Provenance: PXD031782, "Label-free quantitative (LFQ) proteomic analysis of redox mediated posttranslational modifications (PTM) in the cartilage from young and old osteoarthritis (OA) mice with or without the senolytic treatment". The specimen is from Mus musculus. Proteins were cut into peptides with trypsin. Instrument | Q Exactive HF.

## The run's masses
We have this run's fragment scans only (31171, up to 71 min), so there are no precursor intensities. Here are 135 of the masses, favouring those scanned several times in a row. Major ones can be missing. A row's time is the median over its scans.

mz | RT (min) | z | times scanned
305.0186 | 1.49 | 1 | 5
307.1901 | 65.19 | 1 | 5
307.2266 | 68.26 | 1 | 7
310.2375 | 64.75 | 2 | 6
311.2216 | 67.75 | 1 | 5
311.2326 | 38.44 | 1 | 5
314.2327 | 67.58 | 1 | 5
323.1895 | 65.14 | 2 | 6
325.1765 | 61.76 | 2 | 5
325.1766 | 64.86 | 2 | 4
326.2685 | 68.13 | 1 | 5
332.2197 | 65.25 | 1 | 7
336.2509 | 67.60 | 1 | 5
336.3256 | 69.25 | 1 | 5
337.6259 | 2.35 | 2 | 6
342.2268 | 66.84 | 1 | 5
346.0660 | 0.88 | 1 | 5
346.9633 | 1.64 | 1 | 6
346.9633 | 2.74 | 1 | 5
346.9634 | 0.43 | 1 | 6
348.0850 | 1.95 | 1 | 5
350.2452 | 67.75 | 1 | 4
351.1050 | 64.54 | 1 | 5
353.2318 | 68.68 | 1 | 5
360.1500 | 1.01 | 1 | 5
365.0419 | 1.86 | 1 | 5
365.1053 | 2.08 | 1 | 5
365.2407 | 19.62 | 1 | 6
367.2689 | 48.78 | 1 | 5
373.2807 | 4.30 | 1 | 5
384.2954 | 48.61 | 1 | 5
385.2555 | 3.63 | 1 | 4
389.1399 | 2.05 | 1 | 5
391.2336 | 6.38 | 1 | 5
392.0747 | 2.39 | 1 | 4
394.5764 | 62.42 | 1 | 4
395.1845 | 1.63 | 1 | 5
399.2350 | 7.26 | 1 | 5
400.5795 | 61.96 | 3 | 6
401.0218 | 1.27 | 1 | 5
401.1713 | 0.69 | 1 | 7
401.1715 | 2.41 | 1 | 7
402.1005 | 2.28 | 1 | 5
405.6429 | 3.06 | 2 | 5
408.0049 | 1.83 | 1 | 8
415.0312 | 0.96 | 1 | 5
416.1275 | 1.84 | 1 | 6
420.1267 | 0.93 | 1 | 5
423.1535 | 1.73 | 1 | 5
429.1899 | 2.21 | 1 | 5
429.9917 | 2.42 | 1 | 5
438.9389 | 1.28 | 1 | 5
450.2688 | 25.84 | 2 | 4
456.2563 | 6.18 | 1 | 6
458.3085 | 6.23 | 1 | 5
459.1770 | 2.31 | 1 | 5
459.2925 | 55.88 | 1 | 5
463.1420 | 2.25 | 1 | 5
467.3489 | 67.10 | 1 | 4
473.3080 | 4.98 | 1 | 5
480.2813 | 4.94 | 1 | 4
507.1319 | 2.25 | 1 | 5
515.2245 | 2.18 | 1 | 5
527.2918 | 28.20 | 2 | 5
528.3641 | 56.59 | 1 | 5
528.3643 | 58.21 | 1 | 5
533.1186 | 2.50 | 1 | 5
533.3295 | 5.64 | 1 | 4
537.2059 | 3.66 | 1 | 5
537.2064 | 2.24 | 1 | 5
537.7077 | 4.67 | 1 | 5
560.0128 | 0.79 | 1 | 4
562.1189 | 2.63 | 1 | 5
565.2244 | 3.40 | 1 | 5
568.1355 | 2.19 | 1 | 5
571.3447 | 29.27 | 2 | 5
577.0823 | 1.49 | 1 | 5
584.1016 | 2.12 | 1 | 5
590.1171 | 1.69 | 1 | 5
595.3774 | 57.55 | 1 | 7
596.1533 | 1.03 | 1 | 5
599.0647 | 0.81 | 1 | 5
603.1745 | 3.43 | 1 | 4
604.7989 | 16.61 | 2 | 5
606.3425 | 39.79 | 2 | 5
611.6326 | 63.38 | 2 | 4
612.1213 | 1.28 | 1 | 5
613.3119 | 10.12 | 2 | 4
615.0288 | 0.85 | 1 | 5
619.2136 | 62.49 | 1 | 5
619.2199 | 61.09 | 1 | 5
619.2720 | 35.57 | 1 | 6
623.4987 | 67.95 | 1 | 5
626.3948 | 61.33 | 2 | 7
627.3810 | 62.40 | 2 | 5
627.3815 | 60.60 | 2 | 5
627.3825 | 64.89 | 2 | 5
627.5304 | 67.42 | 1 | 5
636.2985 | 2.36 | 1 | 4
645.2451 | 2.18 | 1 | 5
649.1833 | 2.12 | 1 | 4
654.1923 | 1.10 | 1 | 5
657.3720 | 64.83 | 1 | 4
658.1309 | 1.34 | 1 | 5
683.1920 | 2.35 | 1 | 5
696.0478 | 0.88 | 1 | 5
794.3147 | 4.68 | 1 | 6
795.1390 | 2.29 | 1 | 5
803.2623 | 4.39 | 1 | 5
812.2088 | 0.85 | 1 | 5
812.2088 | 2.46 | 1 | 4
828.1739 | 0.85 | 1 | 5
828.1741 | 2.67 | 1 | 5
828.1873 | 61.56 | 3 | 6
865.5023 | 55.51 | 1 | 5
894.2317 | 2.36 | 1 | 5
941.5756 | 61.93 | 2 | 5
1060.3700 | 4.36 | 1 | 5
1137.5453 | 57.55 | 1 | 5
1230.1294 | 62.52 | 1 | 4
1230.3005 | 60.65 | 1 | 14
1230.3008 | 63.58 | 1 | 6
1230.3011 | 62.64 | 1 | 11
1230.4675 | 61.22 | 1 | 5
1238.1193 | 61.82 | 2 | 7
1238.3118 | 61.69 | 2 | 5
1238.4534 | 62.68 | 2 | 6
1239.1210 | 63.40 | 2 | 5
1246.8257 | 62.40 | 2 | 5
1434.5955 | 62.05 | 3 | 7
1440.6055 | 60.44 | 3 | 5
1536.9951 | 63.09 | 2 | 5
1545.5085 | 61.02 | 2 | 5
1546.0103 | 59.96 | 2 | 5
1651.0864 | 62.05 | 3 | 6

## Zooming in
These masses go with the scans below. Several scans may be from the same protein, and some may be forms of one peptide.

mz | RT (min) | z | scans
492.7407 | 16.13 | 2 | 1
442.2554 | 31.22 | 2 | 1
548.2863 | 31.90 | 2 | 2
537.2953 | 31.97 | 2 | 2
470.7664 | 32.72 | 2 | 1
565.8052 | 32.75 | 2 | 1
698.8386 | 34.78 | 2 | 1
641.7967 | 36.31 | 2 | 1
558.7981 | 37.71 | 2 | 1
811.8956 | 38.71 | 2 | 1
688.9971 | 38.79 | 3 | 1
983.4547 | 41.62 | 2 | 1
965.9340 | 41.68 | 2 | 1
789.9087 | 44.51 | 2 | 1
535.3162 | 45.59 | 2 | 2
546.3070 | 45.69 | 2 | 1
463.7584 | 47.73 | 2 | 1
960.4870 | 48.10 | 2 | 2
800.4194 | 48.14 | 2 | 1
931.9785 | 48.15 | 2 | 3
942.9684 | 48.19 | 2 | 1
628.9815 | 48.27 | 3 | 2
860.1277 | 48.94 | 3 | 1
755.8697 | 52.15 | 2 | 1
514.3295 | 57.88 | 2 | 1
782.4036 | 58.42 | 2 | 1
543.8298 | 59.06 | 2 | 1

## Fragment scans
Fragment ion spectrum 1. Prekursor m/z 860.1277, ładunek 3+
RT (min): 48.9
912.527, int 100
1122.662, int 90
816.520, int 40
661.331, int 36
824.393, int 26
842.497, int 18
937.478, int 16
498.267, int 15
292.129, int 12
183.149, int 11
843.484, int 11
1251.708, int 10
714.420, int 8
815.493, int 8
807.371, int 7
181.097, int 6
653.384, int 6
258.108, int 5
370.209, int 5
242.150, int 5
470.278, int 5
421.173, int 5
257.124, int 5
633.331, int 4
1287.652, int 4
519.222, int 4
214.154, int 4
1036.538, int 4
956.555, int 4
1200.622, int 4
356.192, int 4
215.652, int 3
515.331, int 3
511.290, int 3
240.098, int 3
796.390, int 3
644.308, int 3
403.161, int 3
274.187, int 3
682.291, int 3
Best candidate: [Carbamidomethyl]-LAQQYYLVYQEPIPTAQLVQR
ID confidence: 75%
Matched peaks:
912.527,y8
1122.662,y10
661.331,b5
824.393,b6
937.478,b7
498.267,b4
292.129,QY internal
1251.708,y11
714.420,y6
807.371,b6-NH3
258.108,QE internal
370.209,b3
242.150,b2
421.173,YQE internal
257.124,QQ internal
214.154,a2
1036.538,b8
515.331,y4
511.290,PTAQL internal
240.098,QE-H2O internal
644.308,b5-NH3
403.161,YQE-H2O internal

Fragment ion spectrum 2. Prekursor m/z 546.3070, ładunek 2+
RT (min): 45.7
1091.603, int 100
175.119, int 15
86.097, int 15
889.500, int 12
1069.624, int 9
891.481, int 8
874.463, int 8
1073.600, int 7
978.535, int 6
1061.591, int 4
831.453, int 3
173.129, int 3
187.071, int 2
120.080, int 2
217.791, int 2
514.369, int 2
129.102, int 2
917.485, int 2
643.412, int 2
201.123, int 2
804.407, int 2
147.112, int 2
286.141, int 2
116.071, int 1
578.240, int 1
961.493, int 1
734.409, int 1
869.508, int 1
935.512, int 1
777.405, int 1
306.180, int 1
Best candidate: LSPEELLLR plus a sodium ion in place of a proton (+21.982 Da), site not determined
ID confidence: 90%
Matched peaks:
1091.603,precursor
175.119,y1
86.097,imm(L/I)
889.500,a8
891.481,y7
874.463,y7-NH3
978.535,y8
173.129,a2
514.369,y4
917.485,b8
643.412,y5
201.123,b2
804.407,b7
578.240,b5
961.493,y8-NH3
777.405,y6-NH3

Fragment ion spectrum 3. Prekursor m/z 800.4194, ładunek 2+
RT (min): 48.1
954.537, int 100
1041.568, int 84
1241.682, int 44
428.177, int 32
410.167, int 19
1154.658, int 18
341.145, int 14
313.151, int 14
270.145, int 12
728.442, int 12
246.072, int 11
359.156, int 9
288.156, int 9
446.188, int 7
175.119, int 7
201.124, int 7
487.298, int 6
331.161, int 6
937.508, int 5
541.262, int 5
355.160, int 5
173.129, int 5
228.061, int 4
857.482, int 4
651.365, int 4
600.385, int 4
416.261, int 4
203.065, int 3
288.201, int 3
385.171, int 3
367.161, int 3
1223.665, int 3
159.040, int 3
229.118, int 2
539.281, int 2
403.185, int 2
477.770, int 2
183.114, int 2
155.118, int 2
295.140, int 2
Best candidate: [Carbamyl]-DSISLSPEQLAQLR
ID confidence: 85%
Matched peaks:
954.537,y8
1041.568,y9
1241.682,y11
428.177,b4-H2O
1154.658,y10
341.145,b3-H2O
270.145,SIS-H2O internal
728.442,y6
246.072,b2
359.156,b3
288.156,SIS internal
446.188,b4
175.119,y1
201.124,SI internal
487.298,y4
331.161,a3
937.508,y8-NH3
541.262,b5-H2O
355.160,PEQ internal
173.129,SI-CO internal
228.061,b2-H2O
857.482,y7
600.385,y5
416.261,y3
288.201,y2
1223.665,y11-H2O
159.040,b1
539.281,PEQLA internal
477.770,y8++
183.114,SI-H2O internal

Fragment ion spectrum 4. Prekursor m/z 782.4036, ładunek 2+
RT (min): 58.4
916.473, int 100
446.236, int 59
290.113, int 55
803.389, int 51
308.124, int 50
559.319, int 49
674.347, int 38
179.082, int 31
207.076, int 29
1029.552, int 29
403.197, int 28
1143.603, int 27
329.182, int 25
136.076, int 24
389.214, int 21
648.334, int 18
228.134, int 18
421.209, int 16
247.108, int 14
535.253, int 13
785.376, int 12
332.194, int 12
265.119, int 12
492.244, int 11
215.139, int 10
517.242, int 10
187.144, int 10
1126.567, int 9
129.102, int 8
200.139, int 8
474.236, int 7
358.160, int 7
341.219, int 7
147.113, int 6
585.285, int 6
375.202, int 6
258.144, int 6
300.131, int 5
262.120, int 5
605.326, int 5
Best candidate: [Carbamyl]-YTLNILEDIGGGQK
ID confidence: 90%
Matched peaks:
916.473,y9
446.236,y5
290.113,b2-H2O
803.389,y8
308.124,b2
559.319,y6
674.347,y7
179.082,a1
207.076,b1
1029.552,y10
403.197,b3-H2O
1143.603,y11
329.182,TLN internal
136.076,imm(Y)
389.214,y4
648.334,b5
228.134,LN internal
421.209,b3
535.253,b4
785.376,y8-H2O
332.194,y3
215.139,TL internal
517.242,b4-H2O
187.144,TL-CO internal
1126.567,y11-NH3
129.102,y1-H2O
200.139,LN-CO internal
358.160,LED internal
341.219,LNI internal
147.113,y1
258.144,y2-NH3
300.131,GGGQ internal

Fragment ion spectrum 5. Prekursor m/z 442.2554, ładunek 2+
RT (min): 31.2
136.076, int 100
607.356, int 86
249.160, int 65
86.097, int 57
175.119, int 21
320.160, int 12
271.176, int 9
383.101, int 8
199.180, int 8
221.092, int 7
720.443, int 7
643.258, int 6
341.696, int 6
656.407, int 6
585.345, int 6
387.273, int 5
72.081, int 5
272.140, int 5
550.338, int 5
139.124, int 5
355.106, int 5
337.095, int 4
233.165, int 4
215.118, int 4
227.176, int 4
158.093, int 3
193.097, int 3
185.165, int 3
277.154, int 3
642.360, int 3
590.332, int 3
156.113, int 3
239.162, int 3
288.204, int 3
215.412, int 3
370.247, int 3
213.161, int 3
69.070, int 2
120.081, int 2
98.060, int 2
Best candidate: YIGYVIR
ID confidence: 99%
Matched peaks:
136.076,imm(Y)
607.356,y5
249.160,a2
86.097,imm(L/I)
175.119,y1
320.160,GYV internal
271.176,y2-NH3
221.092,GY internal
720.443,y6
387.273,y3
72.081,imm(V)
550.338,y4
158.093,y1-NH3
193.097,GY-CO internal
185.165,VI-CO internal
277.154,b2
590.332,y5-NH3
288.204,y2
370.247,y3-NH3
213.161,VI internal

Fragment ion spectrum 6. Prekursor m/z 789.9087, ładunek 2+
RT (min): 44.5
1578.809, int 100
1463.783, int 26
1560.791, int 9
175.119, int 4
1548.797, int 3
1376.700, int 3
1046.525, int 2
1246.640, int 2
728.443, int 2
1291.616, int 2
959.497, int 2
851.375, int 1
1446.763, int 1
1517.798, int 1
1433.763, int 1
Best candidate: DSISLSPEQLAQLR and a sodium ion in place of a proton (+21.982 Da), position not fixed by the fragments
ID confidence: 40%
Matched peaks:
1578.809,precursor
1463.783,y13
175.119,y1
1046.525,y9-NH3
1246.640,y11-NH3
728.443,y6
1291.616,b12
959.497,y8-NH3
851.375,b8
1446.763,y13-NH3

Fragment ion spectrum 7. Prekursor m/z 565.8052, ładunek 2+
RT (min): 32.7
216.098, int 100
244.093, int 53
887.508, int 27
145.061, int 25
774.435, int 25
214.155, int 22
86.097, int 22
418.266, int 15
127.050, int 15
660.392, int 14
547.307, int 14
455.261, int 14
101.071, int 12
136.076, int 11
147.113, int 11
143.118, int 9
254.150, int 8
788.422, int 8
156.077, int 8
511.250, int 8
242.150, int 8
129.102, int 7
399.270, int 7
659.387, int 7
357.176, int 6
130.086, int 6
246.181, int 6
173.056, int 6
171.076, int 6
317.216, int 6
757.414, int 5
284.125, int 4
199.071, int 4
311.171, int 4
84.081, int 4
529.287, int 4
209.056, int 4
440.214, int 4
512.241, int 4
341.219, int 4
Best candidate: [Carbamidomethyl]-DALNIETAVK
ID confidence: 85%
Matched peaks:
216.098,a2
244.093,b2
145.061,a1
774.435,y7
86.097,imm(L/I)
418.266,y4
660.392,y6
547.307,y5
147.113,y1
129.102,y1-H2O
357.176,b3
130.086,y1-NH3
246.181,y2
173.056,b1
317.216,y3
757.414,y7-NH3
84.081,imm(K-NH3)
341.219,LNI internal

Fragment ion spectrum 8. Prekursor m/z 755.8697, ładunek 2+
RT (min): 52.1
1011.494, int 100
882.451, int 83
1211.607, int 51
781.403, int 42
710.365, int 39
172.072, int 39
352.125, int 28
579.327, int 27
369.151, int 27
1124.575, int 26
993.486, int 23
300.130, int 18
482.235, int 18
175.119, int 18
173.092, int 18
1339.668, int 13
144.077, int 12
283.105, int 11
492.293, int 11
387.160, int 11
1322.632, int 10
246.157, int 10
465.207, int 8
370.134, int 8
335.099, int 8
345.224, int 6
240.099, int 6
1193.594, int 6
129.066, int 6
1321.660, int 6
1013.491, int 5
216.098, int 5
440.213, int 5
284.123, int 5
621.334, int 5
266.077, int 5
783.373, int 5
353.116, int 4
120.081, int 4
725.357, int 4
Best candidate: [Carbamyl]-QQSLETAMSFVAR
ID confidence: 90%
Matched peaks:
1011.494,y9
882.451,y8
1211.607,y11
781.403,y7
710.365,y6
172.072,b1
579.327,y5
369.151,b3-H2O
1124.575,y10
993.486,y9-H2O
300.130,b2
482.235,b4-H2O
175.119,y1
173.092,TA internal
1339.668,y12
144.077,a1
283.105,b2-NH3
492.293,y4
387.160,b3
1322.632,y12-NH3
246.157,y2
370.134,b3-NH3
345.224,y3
1193.594,y11-H2O
1321.660,y12-H2O
216.098,QS internal
120.081,imm(F)

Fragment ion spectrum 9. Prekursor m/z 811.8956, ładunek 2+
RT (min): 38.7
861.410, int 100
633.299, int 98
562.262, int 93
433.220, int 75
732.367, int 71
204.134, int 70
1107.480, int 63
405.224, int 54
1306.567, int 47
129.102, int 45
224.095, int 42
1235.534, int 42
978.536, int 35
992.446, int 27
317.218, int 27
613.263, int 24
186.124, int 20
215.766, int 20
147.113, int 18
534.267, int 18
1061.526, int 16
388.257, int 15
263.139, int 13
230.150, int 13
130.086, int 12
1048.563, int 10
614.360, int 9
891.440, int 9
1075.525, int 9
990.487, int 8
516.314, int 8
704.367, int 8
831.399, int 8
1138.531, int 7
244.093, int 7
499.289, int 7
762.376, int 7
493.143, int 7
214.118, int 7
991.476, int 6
Best candidate: [Gln->pyro-Glu]-QALHEAVEMDQAIGK
ID confidence: 99%
Matched peaks:
861.410,b8
633.299,b6
562.262,b5
433.220,b4
732.367,b7
204.134,y2
1107.480,b10
405.224,a4
1306.567,b12
129.102,y1-H2O
1235.534,b11
992.446,b9
317.218,y3
186.124,y2-H2O
147.113,y1
534.267,a5
1061.526,y10
388.257,y4
130.086,y1-NH3
990.487,y9
516.314,y5
244.093,DQ internal
499.289,y5-NH3
762.376,y7

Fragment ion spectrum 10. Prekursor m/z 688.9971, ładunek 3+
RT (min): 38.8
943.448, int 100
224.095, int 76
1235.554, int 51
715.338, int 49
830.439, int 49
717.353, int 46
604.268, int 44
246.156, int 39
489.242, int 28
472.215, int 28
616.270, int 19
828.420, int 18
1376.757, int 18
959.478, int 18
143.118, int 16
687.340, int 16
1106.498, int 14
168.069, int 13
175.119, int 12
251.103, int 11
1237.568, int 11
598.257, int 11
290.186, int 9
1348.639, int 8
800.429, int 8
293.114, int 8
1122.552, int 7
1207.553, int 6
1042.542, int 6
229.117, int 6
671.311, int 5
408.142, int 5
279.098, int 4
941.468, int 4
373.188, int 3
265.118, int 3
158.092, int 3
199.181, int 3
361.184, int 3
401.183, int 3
Best candidate: RAEDGSVIDYELIDQDAR
ID confidence: 99%
Matched peaks:
943.448,b9
1235.554,b11
715.338,b7
830.439,y7
717.353,y6
604.268,y5
246.156,y2
489.242,y4
472.215,b4
616.270,b6
828.420,b8
959.478,y8
687.340,a7
175.119,y1
251.103,DY-CO internal
1237.568,y10
598.257,b6-H2O
1348.639,b12
800.429,a8
293.114,YE internal
1122.552,y9
1207.553,a11
229.117,ID internal
408.142,DYE internal
279.098,DY internal
941.468,y8-H2O
265.118,YE-CO internal
158.092,y1-NH3
361.184,y3

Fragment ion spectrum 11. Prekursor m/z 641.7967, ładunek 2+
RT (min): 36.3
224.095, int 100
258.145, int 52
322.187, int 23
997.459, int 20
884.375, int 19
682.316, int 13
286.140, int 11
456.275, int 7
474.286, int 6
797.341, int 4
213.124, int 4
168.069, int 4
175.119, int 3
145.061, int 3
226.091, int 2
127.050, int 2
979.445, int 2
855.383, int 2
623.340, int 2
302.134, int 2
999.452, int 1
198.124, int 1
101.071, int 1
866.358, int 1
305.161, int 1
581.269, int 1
Best candidate: [Carbamidomethyl]-DIISDTSGDFR
ID confidence: 70%
Matched peaks:
258.145,a2
322.187,y2
997.459,y9
884.375,y8
682.316,y6
286.140,b2
797.341,y7
175.119,y1
145.061,a1
979.445,y9-H2O
866.358,y8-H2O
305.161,y2-NH3
581.269,y5

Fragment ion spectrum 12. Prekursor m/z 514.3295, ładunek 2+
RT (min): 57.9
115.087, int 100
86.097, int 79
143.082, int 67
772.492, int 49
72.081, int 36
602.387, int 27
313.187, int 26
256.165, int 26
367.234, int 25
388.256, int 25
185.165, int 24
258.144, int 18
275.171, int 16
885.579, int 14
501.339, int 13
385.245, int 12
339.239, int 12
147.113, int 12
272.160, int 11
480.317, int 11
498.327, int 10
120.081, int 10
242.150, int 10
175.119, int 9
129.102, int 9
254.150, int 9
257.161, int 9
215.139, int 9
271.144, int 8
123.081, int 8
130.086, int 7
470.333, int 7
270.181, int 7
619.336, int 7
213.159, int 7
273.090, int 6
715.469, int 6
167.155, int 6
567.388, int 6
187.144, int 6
Best candidate: [Carbamyl]-VLGLTLLQK
ID confidence: 85%
Matched peaks:
115.087,a1
86.097,imm(L/I)
143.082,b1
772.492,y7
72.081,imm(V)
602.387,y5
313.187,b3
256.165,b2
388.256,y3
258.144,y2-NH3
275.171,y2
885.579,y8
501.339,y4
385.245,LGLT internal
147.113,y1
272.160,GLT internal
242.150,LQ internal
129.102,y1-H2O
254.150,GLT-H2O internal
257.161,y2-H2O
215.139,LT internal
130.086,y1-NH3
715.469,y6
187.144,LT-CO internal

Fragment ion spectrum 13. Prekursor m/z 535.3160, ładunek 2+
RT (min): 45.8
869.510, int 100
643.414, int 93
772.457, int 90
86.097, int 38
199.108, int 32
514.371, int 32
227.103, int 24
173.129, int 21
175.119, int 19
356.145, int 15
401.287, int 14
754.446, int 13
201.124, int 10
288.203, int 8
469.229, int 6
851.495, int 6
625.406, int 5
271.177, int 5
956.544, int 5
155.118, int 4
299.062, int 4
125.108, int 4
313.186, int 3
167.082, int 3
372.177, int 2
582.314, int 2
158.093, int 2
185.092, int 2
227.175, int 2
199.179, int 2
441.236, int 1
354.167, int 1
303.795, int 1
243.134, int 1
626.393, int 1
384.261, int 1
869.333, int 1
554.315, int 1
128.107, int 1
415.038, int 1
Against scan 2, this peptide measures about 21.98 Da lighter. Shared peaks include that scan's b2, y1, y4 and y5. Moved by the same mass: that scan's y7 to 869.510, y8 to 956.544.
Best candidate: LSPEELLLR
ID confidence: 99%
Matched peaks:
869.510,y7
643.414,y5
772.457,y6
86.097,imm(L/I)
199.108,PE-CO internal
514.371,y4
227.103,PE internal
173.129,a2
175.119,y1
356.145,PEE internal
401.287,y3
754.446,y6-H2O
201.124,b2
288.203,y2
469.229,PEEL internal
851.495,y7-H2O
625.406,y5-H2O
271.177,y2-NH3
956.544,y8
167.082,SP-H2O internal
372.177,EEL internal
582.314,PEELL internal
158.093,y1-NH3
185.092,SP internal
227.175,LL internal
199.179,LL-CO internal
354.167,EEL-H2O internal
243.134,EL internal
626.393,y5-NH3
384.261,y3-NH3

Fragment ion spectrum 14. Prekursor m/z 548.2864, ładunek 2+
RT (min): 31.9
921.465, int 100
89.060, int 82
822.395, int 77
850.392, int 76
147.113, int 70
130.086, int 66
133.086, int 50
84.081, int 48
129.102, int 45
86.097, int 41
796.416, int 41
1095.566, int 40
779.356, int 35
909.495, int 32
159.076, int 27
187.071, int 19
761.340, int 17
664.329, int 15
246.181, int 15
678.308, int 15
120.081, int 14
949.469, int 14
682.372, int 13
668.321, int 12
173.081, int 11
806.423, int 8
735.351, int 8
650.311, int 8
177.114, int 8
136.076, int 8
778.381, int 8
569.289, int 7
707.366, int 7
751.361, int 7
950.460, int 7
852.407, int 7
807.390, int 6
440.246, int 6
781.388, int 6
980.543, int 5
Best candidate: DALNIETAVK + a sodium ion in place of a proton (+21.982 Da) (site open)
ID confidence: 90%
Matched peaks:
921.465,a9
822.395,a8
850.392,b8
147.113,y1
130.086,y1-NH3
84.081,imm(K-NH3)
129.102,y1-H2O
86.097,imm(L/I)
796.416,y7
1095.566,precursor
779.356,b7
909.495,y8
159.076,a2
187.071,b2
761.340,b7-H2O
246.181,y2
678.308,b6
949.469,b9
682.372,y6
650.311,a6
569.289,y5
751.361,a7
980.543,y9

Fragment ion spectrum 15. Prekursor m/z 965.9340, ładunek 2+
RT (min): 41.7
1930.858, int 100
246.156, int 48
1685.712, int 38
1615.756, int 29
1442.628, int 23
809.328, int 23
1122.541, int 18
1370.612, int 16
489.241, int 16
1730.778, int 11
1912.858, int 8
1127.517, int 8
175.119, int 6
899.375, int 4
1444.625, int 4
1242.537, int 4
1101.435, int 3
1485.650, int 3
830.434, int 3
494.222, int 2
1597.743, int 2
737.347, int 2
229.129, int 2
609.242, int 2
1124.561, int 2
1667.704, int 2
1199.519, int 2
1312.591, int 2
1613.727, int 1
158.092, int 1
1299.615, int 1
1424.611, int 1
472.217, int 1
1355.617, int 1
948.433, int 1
Best candidate: AEDGSVIDYELIDQDAR and a sodium ion in place of a proton (+21.982 Da), position not fixed by the fragments
ID confidence: 40%
Matched peaks:
1930.858,precursor
246.156,y2
1685.712,b15
1442.628,b13
809.328,b8
1122.541,y9
489.241,y4
1730.778,y15
175.119,y1
1101.435,b10
830.434,y7
229.129,y2-NH3
1667.704,b15-H2O
158.092,y1-NH3
1424.611,b13-H2O
472.217,y4-NH3

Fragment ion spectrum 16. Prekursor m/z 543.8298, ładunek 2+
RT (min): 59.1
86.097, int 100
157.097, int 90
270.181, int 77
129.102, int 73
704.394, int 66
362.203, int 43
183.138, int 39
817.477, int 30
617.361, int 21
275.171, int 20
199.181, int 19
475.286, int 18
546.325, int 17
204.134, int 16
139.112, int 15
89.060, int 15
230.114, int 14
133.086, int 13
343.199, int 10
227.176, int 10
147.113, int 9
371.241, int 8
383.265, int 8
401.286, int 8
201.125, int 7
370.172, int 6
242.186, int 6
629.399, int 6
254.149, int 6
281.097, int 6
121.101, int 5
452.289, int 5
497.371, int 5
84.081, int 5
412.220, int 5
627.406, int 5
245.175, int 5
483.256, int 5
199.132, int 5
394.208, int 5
Best candidate: [Carbamyl]-LLLSAALSAGK
ID confidence: 90%
Matched peaks:
86.097,imm(L/I)
157.097,b1
270.181,b2
129.102,a1
704.394,y8
362.203,y4
817.477,y9
617.361,y7
275.171,y3
199.181,LL-CO internal
475.286,y5
546.325,y6
204.134,y2
230.114,SAA internal
343.199,LSAA internal
227.176,LL internal
147.113,y1
383.265,b3
201.125,LS internal
242.186,a2
452.289,b4-H2O
84.081,imm(K-NH3)

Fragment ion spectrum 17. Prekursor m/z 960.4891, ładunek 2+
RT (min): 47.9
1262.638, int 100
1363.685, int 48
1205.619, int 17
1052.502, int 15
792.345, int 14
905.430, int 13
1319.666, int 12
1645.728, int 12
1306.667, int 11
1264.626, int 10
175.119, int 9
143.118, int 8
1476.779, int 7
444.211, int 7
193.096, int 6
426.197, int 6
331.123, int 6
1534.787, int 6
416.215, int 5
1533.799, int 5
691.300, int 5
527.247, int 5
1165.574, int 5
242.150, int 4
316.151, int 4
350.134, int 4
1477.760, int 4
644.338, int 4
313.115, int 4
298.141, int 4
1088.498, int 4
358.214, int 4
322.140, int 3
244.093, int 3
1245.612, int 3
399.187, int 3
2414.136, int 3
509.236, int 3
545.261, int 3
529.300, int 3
Best candidate: LSDAGITPLFLTSQE[Carbamidomethyl]DR
ID confidence: 45%
Competing matches: LSDAGITPLFLTSQED[Carbamidomethyl]R [30%]
Matched peaks (best match):
1262.638,y10
1363.685,y11
1052.502,y8
792.345,y6
905.430,y7
175.119,y1
1476.779,y12
444.211,b5
426.197,b5-H2O
331.123,SDAG internal
416.215,a5
1533.799,y13
691.300,y5
1165.574,y9
242.150,AGI internal
316.151,b3
298.141,b3-H2O
358.214,PLF internal
244.093,DAG internal
1245.612,y10-NH3

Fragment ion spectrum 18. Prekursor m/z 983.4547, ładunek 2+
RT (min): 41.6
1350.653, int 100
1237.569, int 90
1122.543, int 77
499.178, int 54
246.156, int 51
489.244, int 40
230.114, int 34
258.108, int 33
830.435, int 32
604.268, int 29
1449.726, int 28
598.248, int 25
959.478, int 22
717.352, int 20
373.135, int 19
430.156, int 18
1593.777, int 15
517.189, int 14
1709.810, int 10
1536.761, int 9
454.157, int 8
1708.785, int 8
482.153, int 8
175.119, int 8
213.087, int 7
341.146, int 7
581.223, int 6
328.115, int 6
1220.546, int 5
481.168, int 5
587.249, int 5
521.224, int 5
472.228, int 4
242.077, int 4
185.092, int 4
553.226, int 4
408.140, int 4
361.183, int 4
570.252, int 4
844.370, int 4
Compared with scan 10, the neutral mass is about 99.07 Da lighter. Recurring here: scan 10's y3, y4, y5, y6, y7, y8, y9 and y10. Moved by the same mass: that scan's b4 to 373.135 (b3 here), b6 to 517.189 (b5 here), b9 to 844.370 (b8 here).
Best candidate: [Carbamidomethyl]-AEDGSVIDYELIDQDAR
ID confidence: 70%
Matched peaks:
1350.653,y11
1237.569,y10
1122.543,y9
499.178,b5-H2O
246.156,y2
489.244,y4
230.114,a2
258.108,b2
830.435,y7
604.268,y5
1449.726,y12
598.248,b6-H2O
959.478,y8
717.352,y6
373.135,b3
430.156,b4
1593.777,y14
517.189,b5
1536.761,y13
175.119,y1
1220.546,y10-NH3
521.224,IDYE internal
408.140,DYE internal
361.183,y3
844.370,b8

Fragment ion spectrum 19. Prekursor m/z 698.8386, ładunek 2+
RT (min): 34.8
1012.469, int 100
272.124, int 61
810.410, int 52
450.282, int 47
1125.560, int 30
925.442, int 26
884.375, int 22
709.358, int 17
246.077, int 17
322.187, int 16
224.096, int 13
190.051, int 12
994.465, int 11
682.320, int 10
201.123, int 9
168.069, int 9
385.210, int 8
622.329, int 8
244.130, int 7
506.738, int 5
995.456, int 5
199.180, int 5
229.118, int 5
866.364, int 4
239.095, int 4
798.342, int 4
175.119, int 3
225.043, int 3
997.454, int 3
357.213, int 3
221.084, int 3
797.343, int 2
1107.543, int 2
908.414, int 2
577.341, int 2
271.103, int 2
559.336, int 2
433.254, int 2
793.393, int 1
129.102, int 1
Best candidate: [Carbamyl]-DIISDTSGDFRK
ID confidence: 80%
Matched peaks:
1012.469,y9
272.124,b2
810.410,y7
450.282,y3
1125.560,y10
925.442,y8
709.358,y6
994.465,y9-H2O
201.123,IS internal
385.210,b3
622.329,y5
244.130,a2
506.738,y9++
357.213,a3
1107.543,y10-H2O
908.414,y8-NH3
433.254,y3-NH3
129.102,y1-H2O

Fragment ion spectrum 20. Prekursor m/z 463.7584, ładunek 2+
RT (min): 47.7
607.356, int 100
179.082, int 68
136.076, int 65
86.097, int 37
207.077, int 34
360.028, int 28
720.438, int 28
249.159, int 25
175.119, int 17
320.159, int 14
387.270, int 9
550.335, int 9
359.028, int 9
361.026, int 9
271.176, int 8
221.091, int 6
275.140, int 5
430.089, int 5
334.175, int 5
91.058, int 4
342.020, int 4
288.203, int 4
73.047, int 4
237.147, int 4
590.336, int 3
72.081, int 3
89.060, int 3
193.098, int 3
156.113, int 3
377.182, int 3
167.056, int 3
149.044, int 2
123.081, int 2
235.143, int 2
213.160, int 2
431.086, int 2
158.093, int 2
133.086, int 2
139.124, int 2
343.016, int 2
Compared with scan 5, this peptide measures about 43.01 Da heavier. Recurring here: that scan's y1, y2, y3, y4, y5 and y6. Moved by the same mass: that scan's b2 to 320.159.
Best candidate: [Carbamyl]-YIGYVIR
ID confidence: 85%
Matched peaks:
607.356,y5
179.082,a1
136.076,imm(Y)
86.097,imm(L/I)
207.077,b1
720.438,y6
175.119,y1
320.159,b2
387.270,y3
550.335,y4
271.176,y2-NH3
221.091,GY internal
334.175,IGY internal
288.203,y2
590.336,y5-NH3
72.081,imm(V)
193.098,GY-CO internal
377.182,b3
213.160,VI internal
158.093,y1-NH3

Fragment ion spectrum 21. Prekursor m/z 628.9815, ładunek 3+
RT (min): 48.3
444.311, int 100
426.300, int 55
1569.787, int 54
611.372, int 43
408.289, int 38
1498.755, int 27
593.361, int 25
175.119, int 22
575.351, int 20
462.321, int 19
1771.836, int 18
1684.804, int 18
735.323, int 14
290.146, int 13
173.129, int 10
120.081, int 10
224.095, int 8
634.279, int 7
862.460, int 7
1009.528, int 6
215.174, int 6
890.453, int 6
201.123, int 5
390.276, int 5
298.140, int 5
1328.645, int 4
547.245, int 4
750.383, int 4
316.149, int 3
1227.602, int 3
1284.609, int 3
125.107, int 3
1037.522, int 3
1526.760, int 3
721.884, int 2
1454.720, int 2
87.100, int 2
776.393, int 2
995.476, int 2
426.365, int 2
Best candidate: none found

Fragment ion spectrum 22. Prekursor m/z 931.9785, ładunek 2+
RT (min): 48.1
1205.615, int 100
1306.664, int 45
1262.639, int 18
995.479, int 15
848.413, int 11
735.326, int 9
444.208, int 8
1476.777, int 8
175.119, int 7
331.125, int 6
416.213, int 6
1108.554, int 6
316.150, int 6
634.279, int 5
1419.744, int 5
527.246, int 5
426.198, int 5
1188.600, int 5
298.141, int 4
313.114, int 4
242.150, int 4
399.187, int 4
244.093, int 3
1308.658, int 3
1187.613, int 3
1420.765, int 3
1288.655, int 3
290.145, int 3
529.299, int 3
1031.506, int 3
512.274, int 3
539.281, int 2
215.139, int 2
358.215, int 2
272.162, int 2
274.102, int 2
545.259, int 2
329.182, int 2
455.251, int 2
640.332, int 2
Best candidate: LSDAGITPLFLTSQEDR
ID confidence: 99%
Matched peaks:
1205.615,y10
1306.664,y11
995.479,y8
848.413,y7
735.326,y6
444.208,b5
1476.777,y13
175.119,y1
331.125,SDAG internal
416.213,a5
1108.554,y9
316.150,b3
634.279,y5
1419.744,y12
426.198,b5-H2O
1188.600,y10-NH3
298.141,b3-H2O
242.150,AGI internal
244.093,DAG internal
1187.613,y10-H2O
1288.655,y11-H2O
290.145,y2
539.281,b6-H2O
215.139,IT internal
358.215,PLF internal
272.162,GIT internal
274.102,SDA internal
640.332,b7-H2O

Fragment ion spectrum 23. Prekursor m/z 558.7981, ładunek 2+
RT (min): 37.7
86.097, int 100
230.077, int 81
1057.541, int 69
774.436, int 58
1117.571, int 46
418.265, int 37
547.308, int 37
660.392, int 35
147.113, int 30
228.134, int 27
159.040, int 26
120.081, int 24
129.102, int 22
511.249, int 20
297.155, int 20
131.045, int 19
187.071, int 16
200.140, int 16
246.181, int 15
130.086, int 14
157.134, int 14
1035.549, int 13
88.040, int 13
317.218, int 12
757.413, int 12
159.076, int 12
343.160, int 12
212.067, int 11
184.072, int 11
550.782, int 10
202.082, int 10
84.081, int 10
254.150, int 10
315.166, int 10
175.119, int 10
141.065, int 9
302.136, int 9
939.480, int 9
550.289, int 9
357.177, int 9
Relative to scan 7, this peptide measures about 14.01 Da lighter. Recurring here: scan 7's y1, y2, y3, y4, y5, y6 and y7. Moved by the same mass: that scan's b1 to 159.040, b2 to 230.077, b3 to 343.160.
Best candidate: [Carbamyl]-DALNIETAVK
ID confidence: 85%
Matched peaks:
86.097,imm(L/I)
230.077,b2
774.436,y7
418.265,y4
547.308,y5
660.392,y6
147.113,y1
228.134,LN internal
159.040,b1
129.102,y1-H2O
131.045,a1
200.140,LN-CO internal
246.181,y2
130.086,y1-NH3
88.040,imm(D)
317.218,y3
757.413,y7-NH3
343.160,b3
212.067,b2-H2O
202.082,a2
84.081,imm(K-NH3)
315.166,a3
302.136,ETA internal
550.289,precursor-NH3++
357.177,NIE internal

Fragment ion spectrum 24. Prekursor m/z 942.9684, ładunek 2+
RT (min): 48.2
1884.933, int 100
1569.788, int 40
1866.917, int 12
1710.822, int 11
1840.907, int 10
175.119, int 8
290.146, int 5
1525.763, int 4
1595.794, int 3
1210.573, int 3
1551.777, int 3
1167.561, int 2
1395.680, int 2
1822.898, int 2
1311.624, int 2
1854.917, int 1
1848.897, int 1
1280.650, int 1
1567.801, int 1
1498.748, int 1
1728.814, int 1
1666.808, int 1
Best candidate: unknown

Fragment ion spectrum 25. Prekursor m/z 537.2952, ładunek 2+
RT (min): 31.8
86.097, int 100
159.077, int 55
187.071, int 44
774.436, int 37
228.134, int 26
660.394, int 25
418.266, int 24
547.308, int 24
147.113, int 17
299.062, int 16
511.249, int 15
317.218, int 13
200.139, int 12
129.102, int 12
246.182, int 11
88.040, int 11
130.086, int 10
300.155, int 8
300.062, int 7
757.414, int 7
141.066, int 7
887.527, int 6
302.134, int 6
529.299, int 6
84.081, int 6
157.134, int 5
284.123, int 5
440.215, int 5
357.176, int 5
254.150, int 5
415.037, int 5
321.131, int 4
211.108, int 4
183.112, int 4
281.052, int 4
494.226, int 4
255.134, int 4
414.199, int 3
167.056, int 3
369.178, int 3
Compared with scan 7, the neutral mass is about 57.02 Da lighter. Recurring here: that scan's y1, y2, y3, y4, y5, y6 and y7. Shifted by that mass: that scan's b2 to 187.071, b3 to 300.155.
Best candidate: DALNIETAVK
ID confidence: 99%
Matched peaks:
86.097,imm(L/I)
159.077,a2
187.071,b2
774.436,y7
228.134,LN internal
660.394,y6
418.266,y4
547.308,y5
147.113,y1
317.218,y3
200.139,LN-CO internal
129.102,y1-H2O
246.182,y2
88.040,a1
130.086,y1-NH3
300.155,b3
757.414,y7-NH3
887.527,y8
302.134,ETA internal
529.299,y5-H2O
84.081,imm(K-NH3)
284.123,ETA-H2O internal
357.176,NIE internal
414.199,b4

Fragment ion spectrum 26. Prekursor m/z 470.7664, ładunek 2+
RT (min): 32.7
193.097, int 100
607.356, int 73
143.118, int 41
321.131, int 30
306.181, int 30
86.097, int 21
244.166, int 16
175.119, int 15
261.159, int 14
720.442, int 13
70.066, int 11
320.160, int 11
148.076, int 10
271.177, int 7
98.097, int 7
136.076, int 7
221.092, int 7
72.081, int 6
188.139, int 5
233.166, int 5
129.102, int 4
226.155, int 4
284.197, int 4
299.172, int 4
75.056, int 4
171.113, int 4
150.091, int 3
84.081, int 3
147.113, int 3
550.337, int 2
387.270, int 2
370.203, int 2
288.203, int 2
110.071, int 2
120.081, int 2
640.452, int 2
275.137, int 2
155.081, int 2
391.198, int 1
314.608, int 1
Relative to scan 5, the neutral mass is about 57.02 Da heavier. Shared peaks include that scan's y1, y2, y3, y4, y5 and y6.
Best candidate: [Carbamidomethyl]-YIGYVIR
ID confidence: 90%
Matched peaks:
193.097,a1
607.356,y5
143.118,IG-CO internal
306.181,a2
86.097,imm(L/I)
175.119,y1
720.442,y6
320.160,GYV internal
271.177,y2-NH3
136.076,imm(Y)
221.092,b1
72.081,imm(V)
171.113,IG internal
550.337,y4
387.270,y3
288.203,y2
391.198,b3

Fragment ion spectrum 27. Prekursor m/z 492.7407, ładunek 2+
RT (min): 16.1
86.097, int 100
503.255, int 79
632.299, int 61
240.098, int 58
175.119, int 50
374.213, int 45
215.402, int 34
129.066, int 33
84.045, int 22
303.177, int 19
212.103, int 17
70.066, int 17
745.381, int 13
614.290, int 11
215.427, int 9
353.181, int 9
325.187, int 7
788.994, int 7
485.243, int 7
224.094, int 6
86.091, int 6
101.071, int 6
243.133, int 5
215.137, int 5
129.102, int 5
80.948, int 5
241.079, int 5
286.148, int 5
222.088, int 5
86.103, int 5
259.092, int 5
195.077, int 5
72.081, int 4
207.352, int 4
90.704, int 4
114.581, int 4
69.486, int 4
Best candidate: [Gln->pyro-Glu]-QQLEEAQR
ID confidence: 99%
Matched peaks:
86.097,imm(L/I)
503.255,y4
632.299,y5
240.098,b2
175.119,y1
374.213,y3
84.045,a1
303.177,y2
212.103,a2
745.381,y6
614.290,y5-H2O
353.181,b3
325.187,a3
485.243,y4-H2O
101.071,imm(Q)
243.133,LE internal
215.137,LE-CO internal
286.148,y2-NH3
222.088,b2-H2O
259.092,EE internal

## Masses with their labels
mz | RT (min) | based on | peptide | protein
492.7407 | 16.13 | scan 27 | [Gln->pyro-Glu]-QQLEEAQR | Col6a3
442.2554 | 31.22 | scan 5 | YIGYVIR | Col6a3
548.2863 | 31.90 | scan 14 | DALNIETAVK and a sodium ion in place of a proton (+21.982 Da), position not fixed by the fragments | Anxa2
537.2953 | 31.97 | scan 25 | DALNIETAVK | Anxa2
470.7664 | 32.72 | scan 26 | [Carbamidomethyl]-YIGYVIR | Col6a3
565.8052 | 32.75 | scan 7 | [Carbamidomethyl]-DALNIETAVK | Anxa2
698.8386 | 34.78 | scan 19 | [Carbamyl]-DIISDTSGDFRK (uncertain) | Anxa2, if the peptide is right
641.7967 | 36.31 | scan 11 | [Carbamidomethyl]-DIISDTSGDFR (uncertain) | Anxa2, if the peptide is right
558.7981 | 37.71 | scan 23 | [Carbamyl]-DALNIETAVK | Anxa2
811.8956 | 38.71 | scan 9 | [Gln->pyro-Glu]-QALHEAVEMDQAIGK | Alpl
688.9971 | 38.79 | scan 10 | RAEDGSVIDYELIDQDAR | Anxa2
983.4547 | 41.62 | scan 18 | [Carbamidomethyl]-AEDGSVIDYELIDQDAR (uncertain) | Anxa2, if the peptide is right
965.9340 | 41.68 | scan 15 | AEDGSVIDYELIDQDAR and a sodium ion in place of a proton (+21.982 Da), position not fixed by the fragments (only a guess) | Anxa2, if the peptide is right
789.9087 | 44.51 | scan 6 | DSISLSPEQLAQLR plus a sodium ion in place of a proton (+21.982 Da), site not determined (only a guess) | Ca1, if the peptide is right
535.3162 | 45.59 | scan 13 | LSPEELLLR | Lcp1 (or a close relative)
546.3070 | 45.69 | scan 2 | LSPEELLLR and a sodium ion in place of a proton (+21.982 Da), position not fixed by the fragments | Lcp1 (or a close relative)
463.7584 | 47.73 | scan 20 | [Carbamyl]-YIGYVIR | Col6a3
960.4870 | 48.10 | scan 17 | LSDAGITPLFLTSQE[Carbamidomethyl]DR (only a guess) | Col6a3, if the peptide is right
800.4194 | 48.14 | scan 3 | [Carbamyl]-DSISLSPEQLAQLR | Ca1
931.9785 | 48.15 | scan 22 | LSDAGITPLFLTSQEDR | Col6a3
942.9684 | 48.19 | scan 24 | unknown | -
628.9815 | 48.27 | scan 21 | unknown | -
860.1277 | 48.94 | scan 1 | [Carbamidomethyl]-LAQQYYLVYQEPIPTAQLVQR (uncertain) | Psma2, if the peptide is right
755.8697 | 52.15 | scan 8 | [Carbamyl]-QQSLETAMSFVAR | Col6a3
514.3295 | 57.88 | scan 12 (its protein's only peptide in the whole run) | [Carbamyl]-VLGLTLLQK | Glo1 (rests on one peptide)
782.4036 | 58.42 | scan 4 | [Carbamyl]-YTLNILEDIGGGQK | Lcp1
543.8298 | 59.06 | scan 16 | [Carbamyl]-LLLSAALSAGK | Chi3l1

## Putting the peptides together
- Scans 2, 4 and 13: 2 peptides of Plastin-2 (Lcp1, Q61233). These scans cover residues 264-272 and 502-515 of its 627 residues. 1 of the peptides could also come from a close relative.
- Scans 5, 8, 20, 22, 26 and 27: 4 peptides of Collagen alpha-3(VI) chain (Col6a3, E9PWQ3). These scans cover residues 2481-2493, 2530-2546, 2638-2644 and 2747-2754 of its 3284 residues. Scan 17 may belong here too.
- Scans 7, 10, 14, 23 and 25: 2 peptides of Annexin A2 (Anxa2, P07356). These scans cover residues 38-47 and 179-196 of its 339 residues. Scans 11, 15, 18 and 19 may belong here too.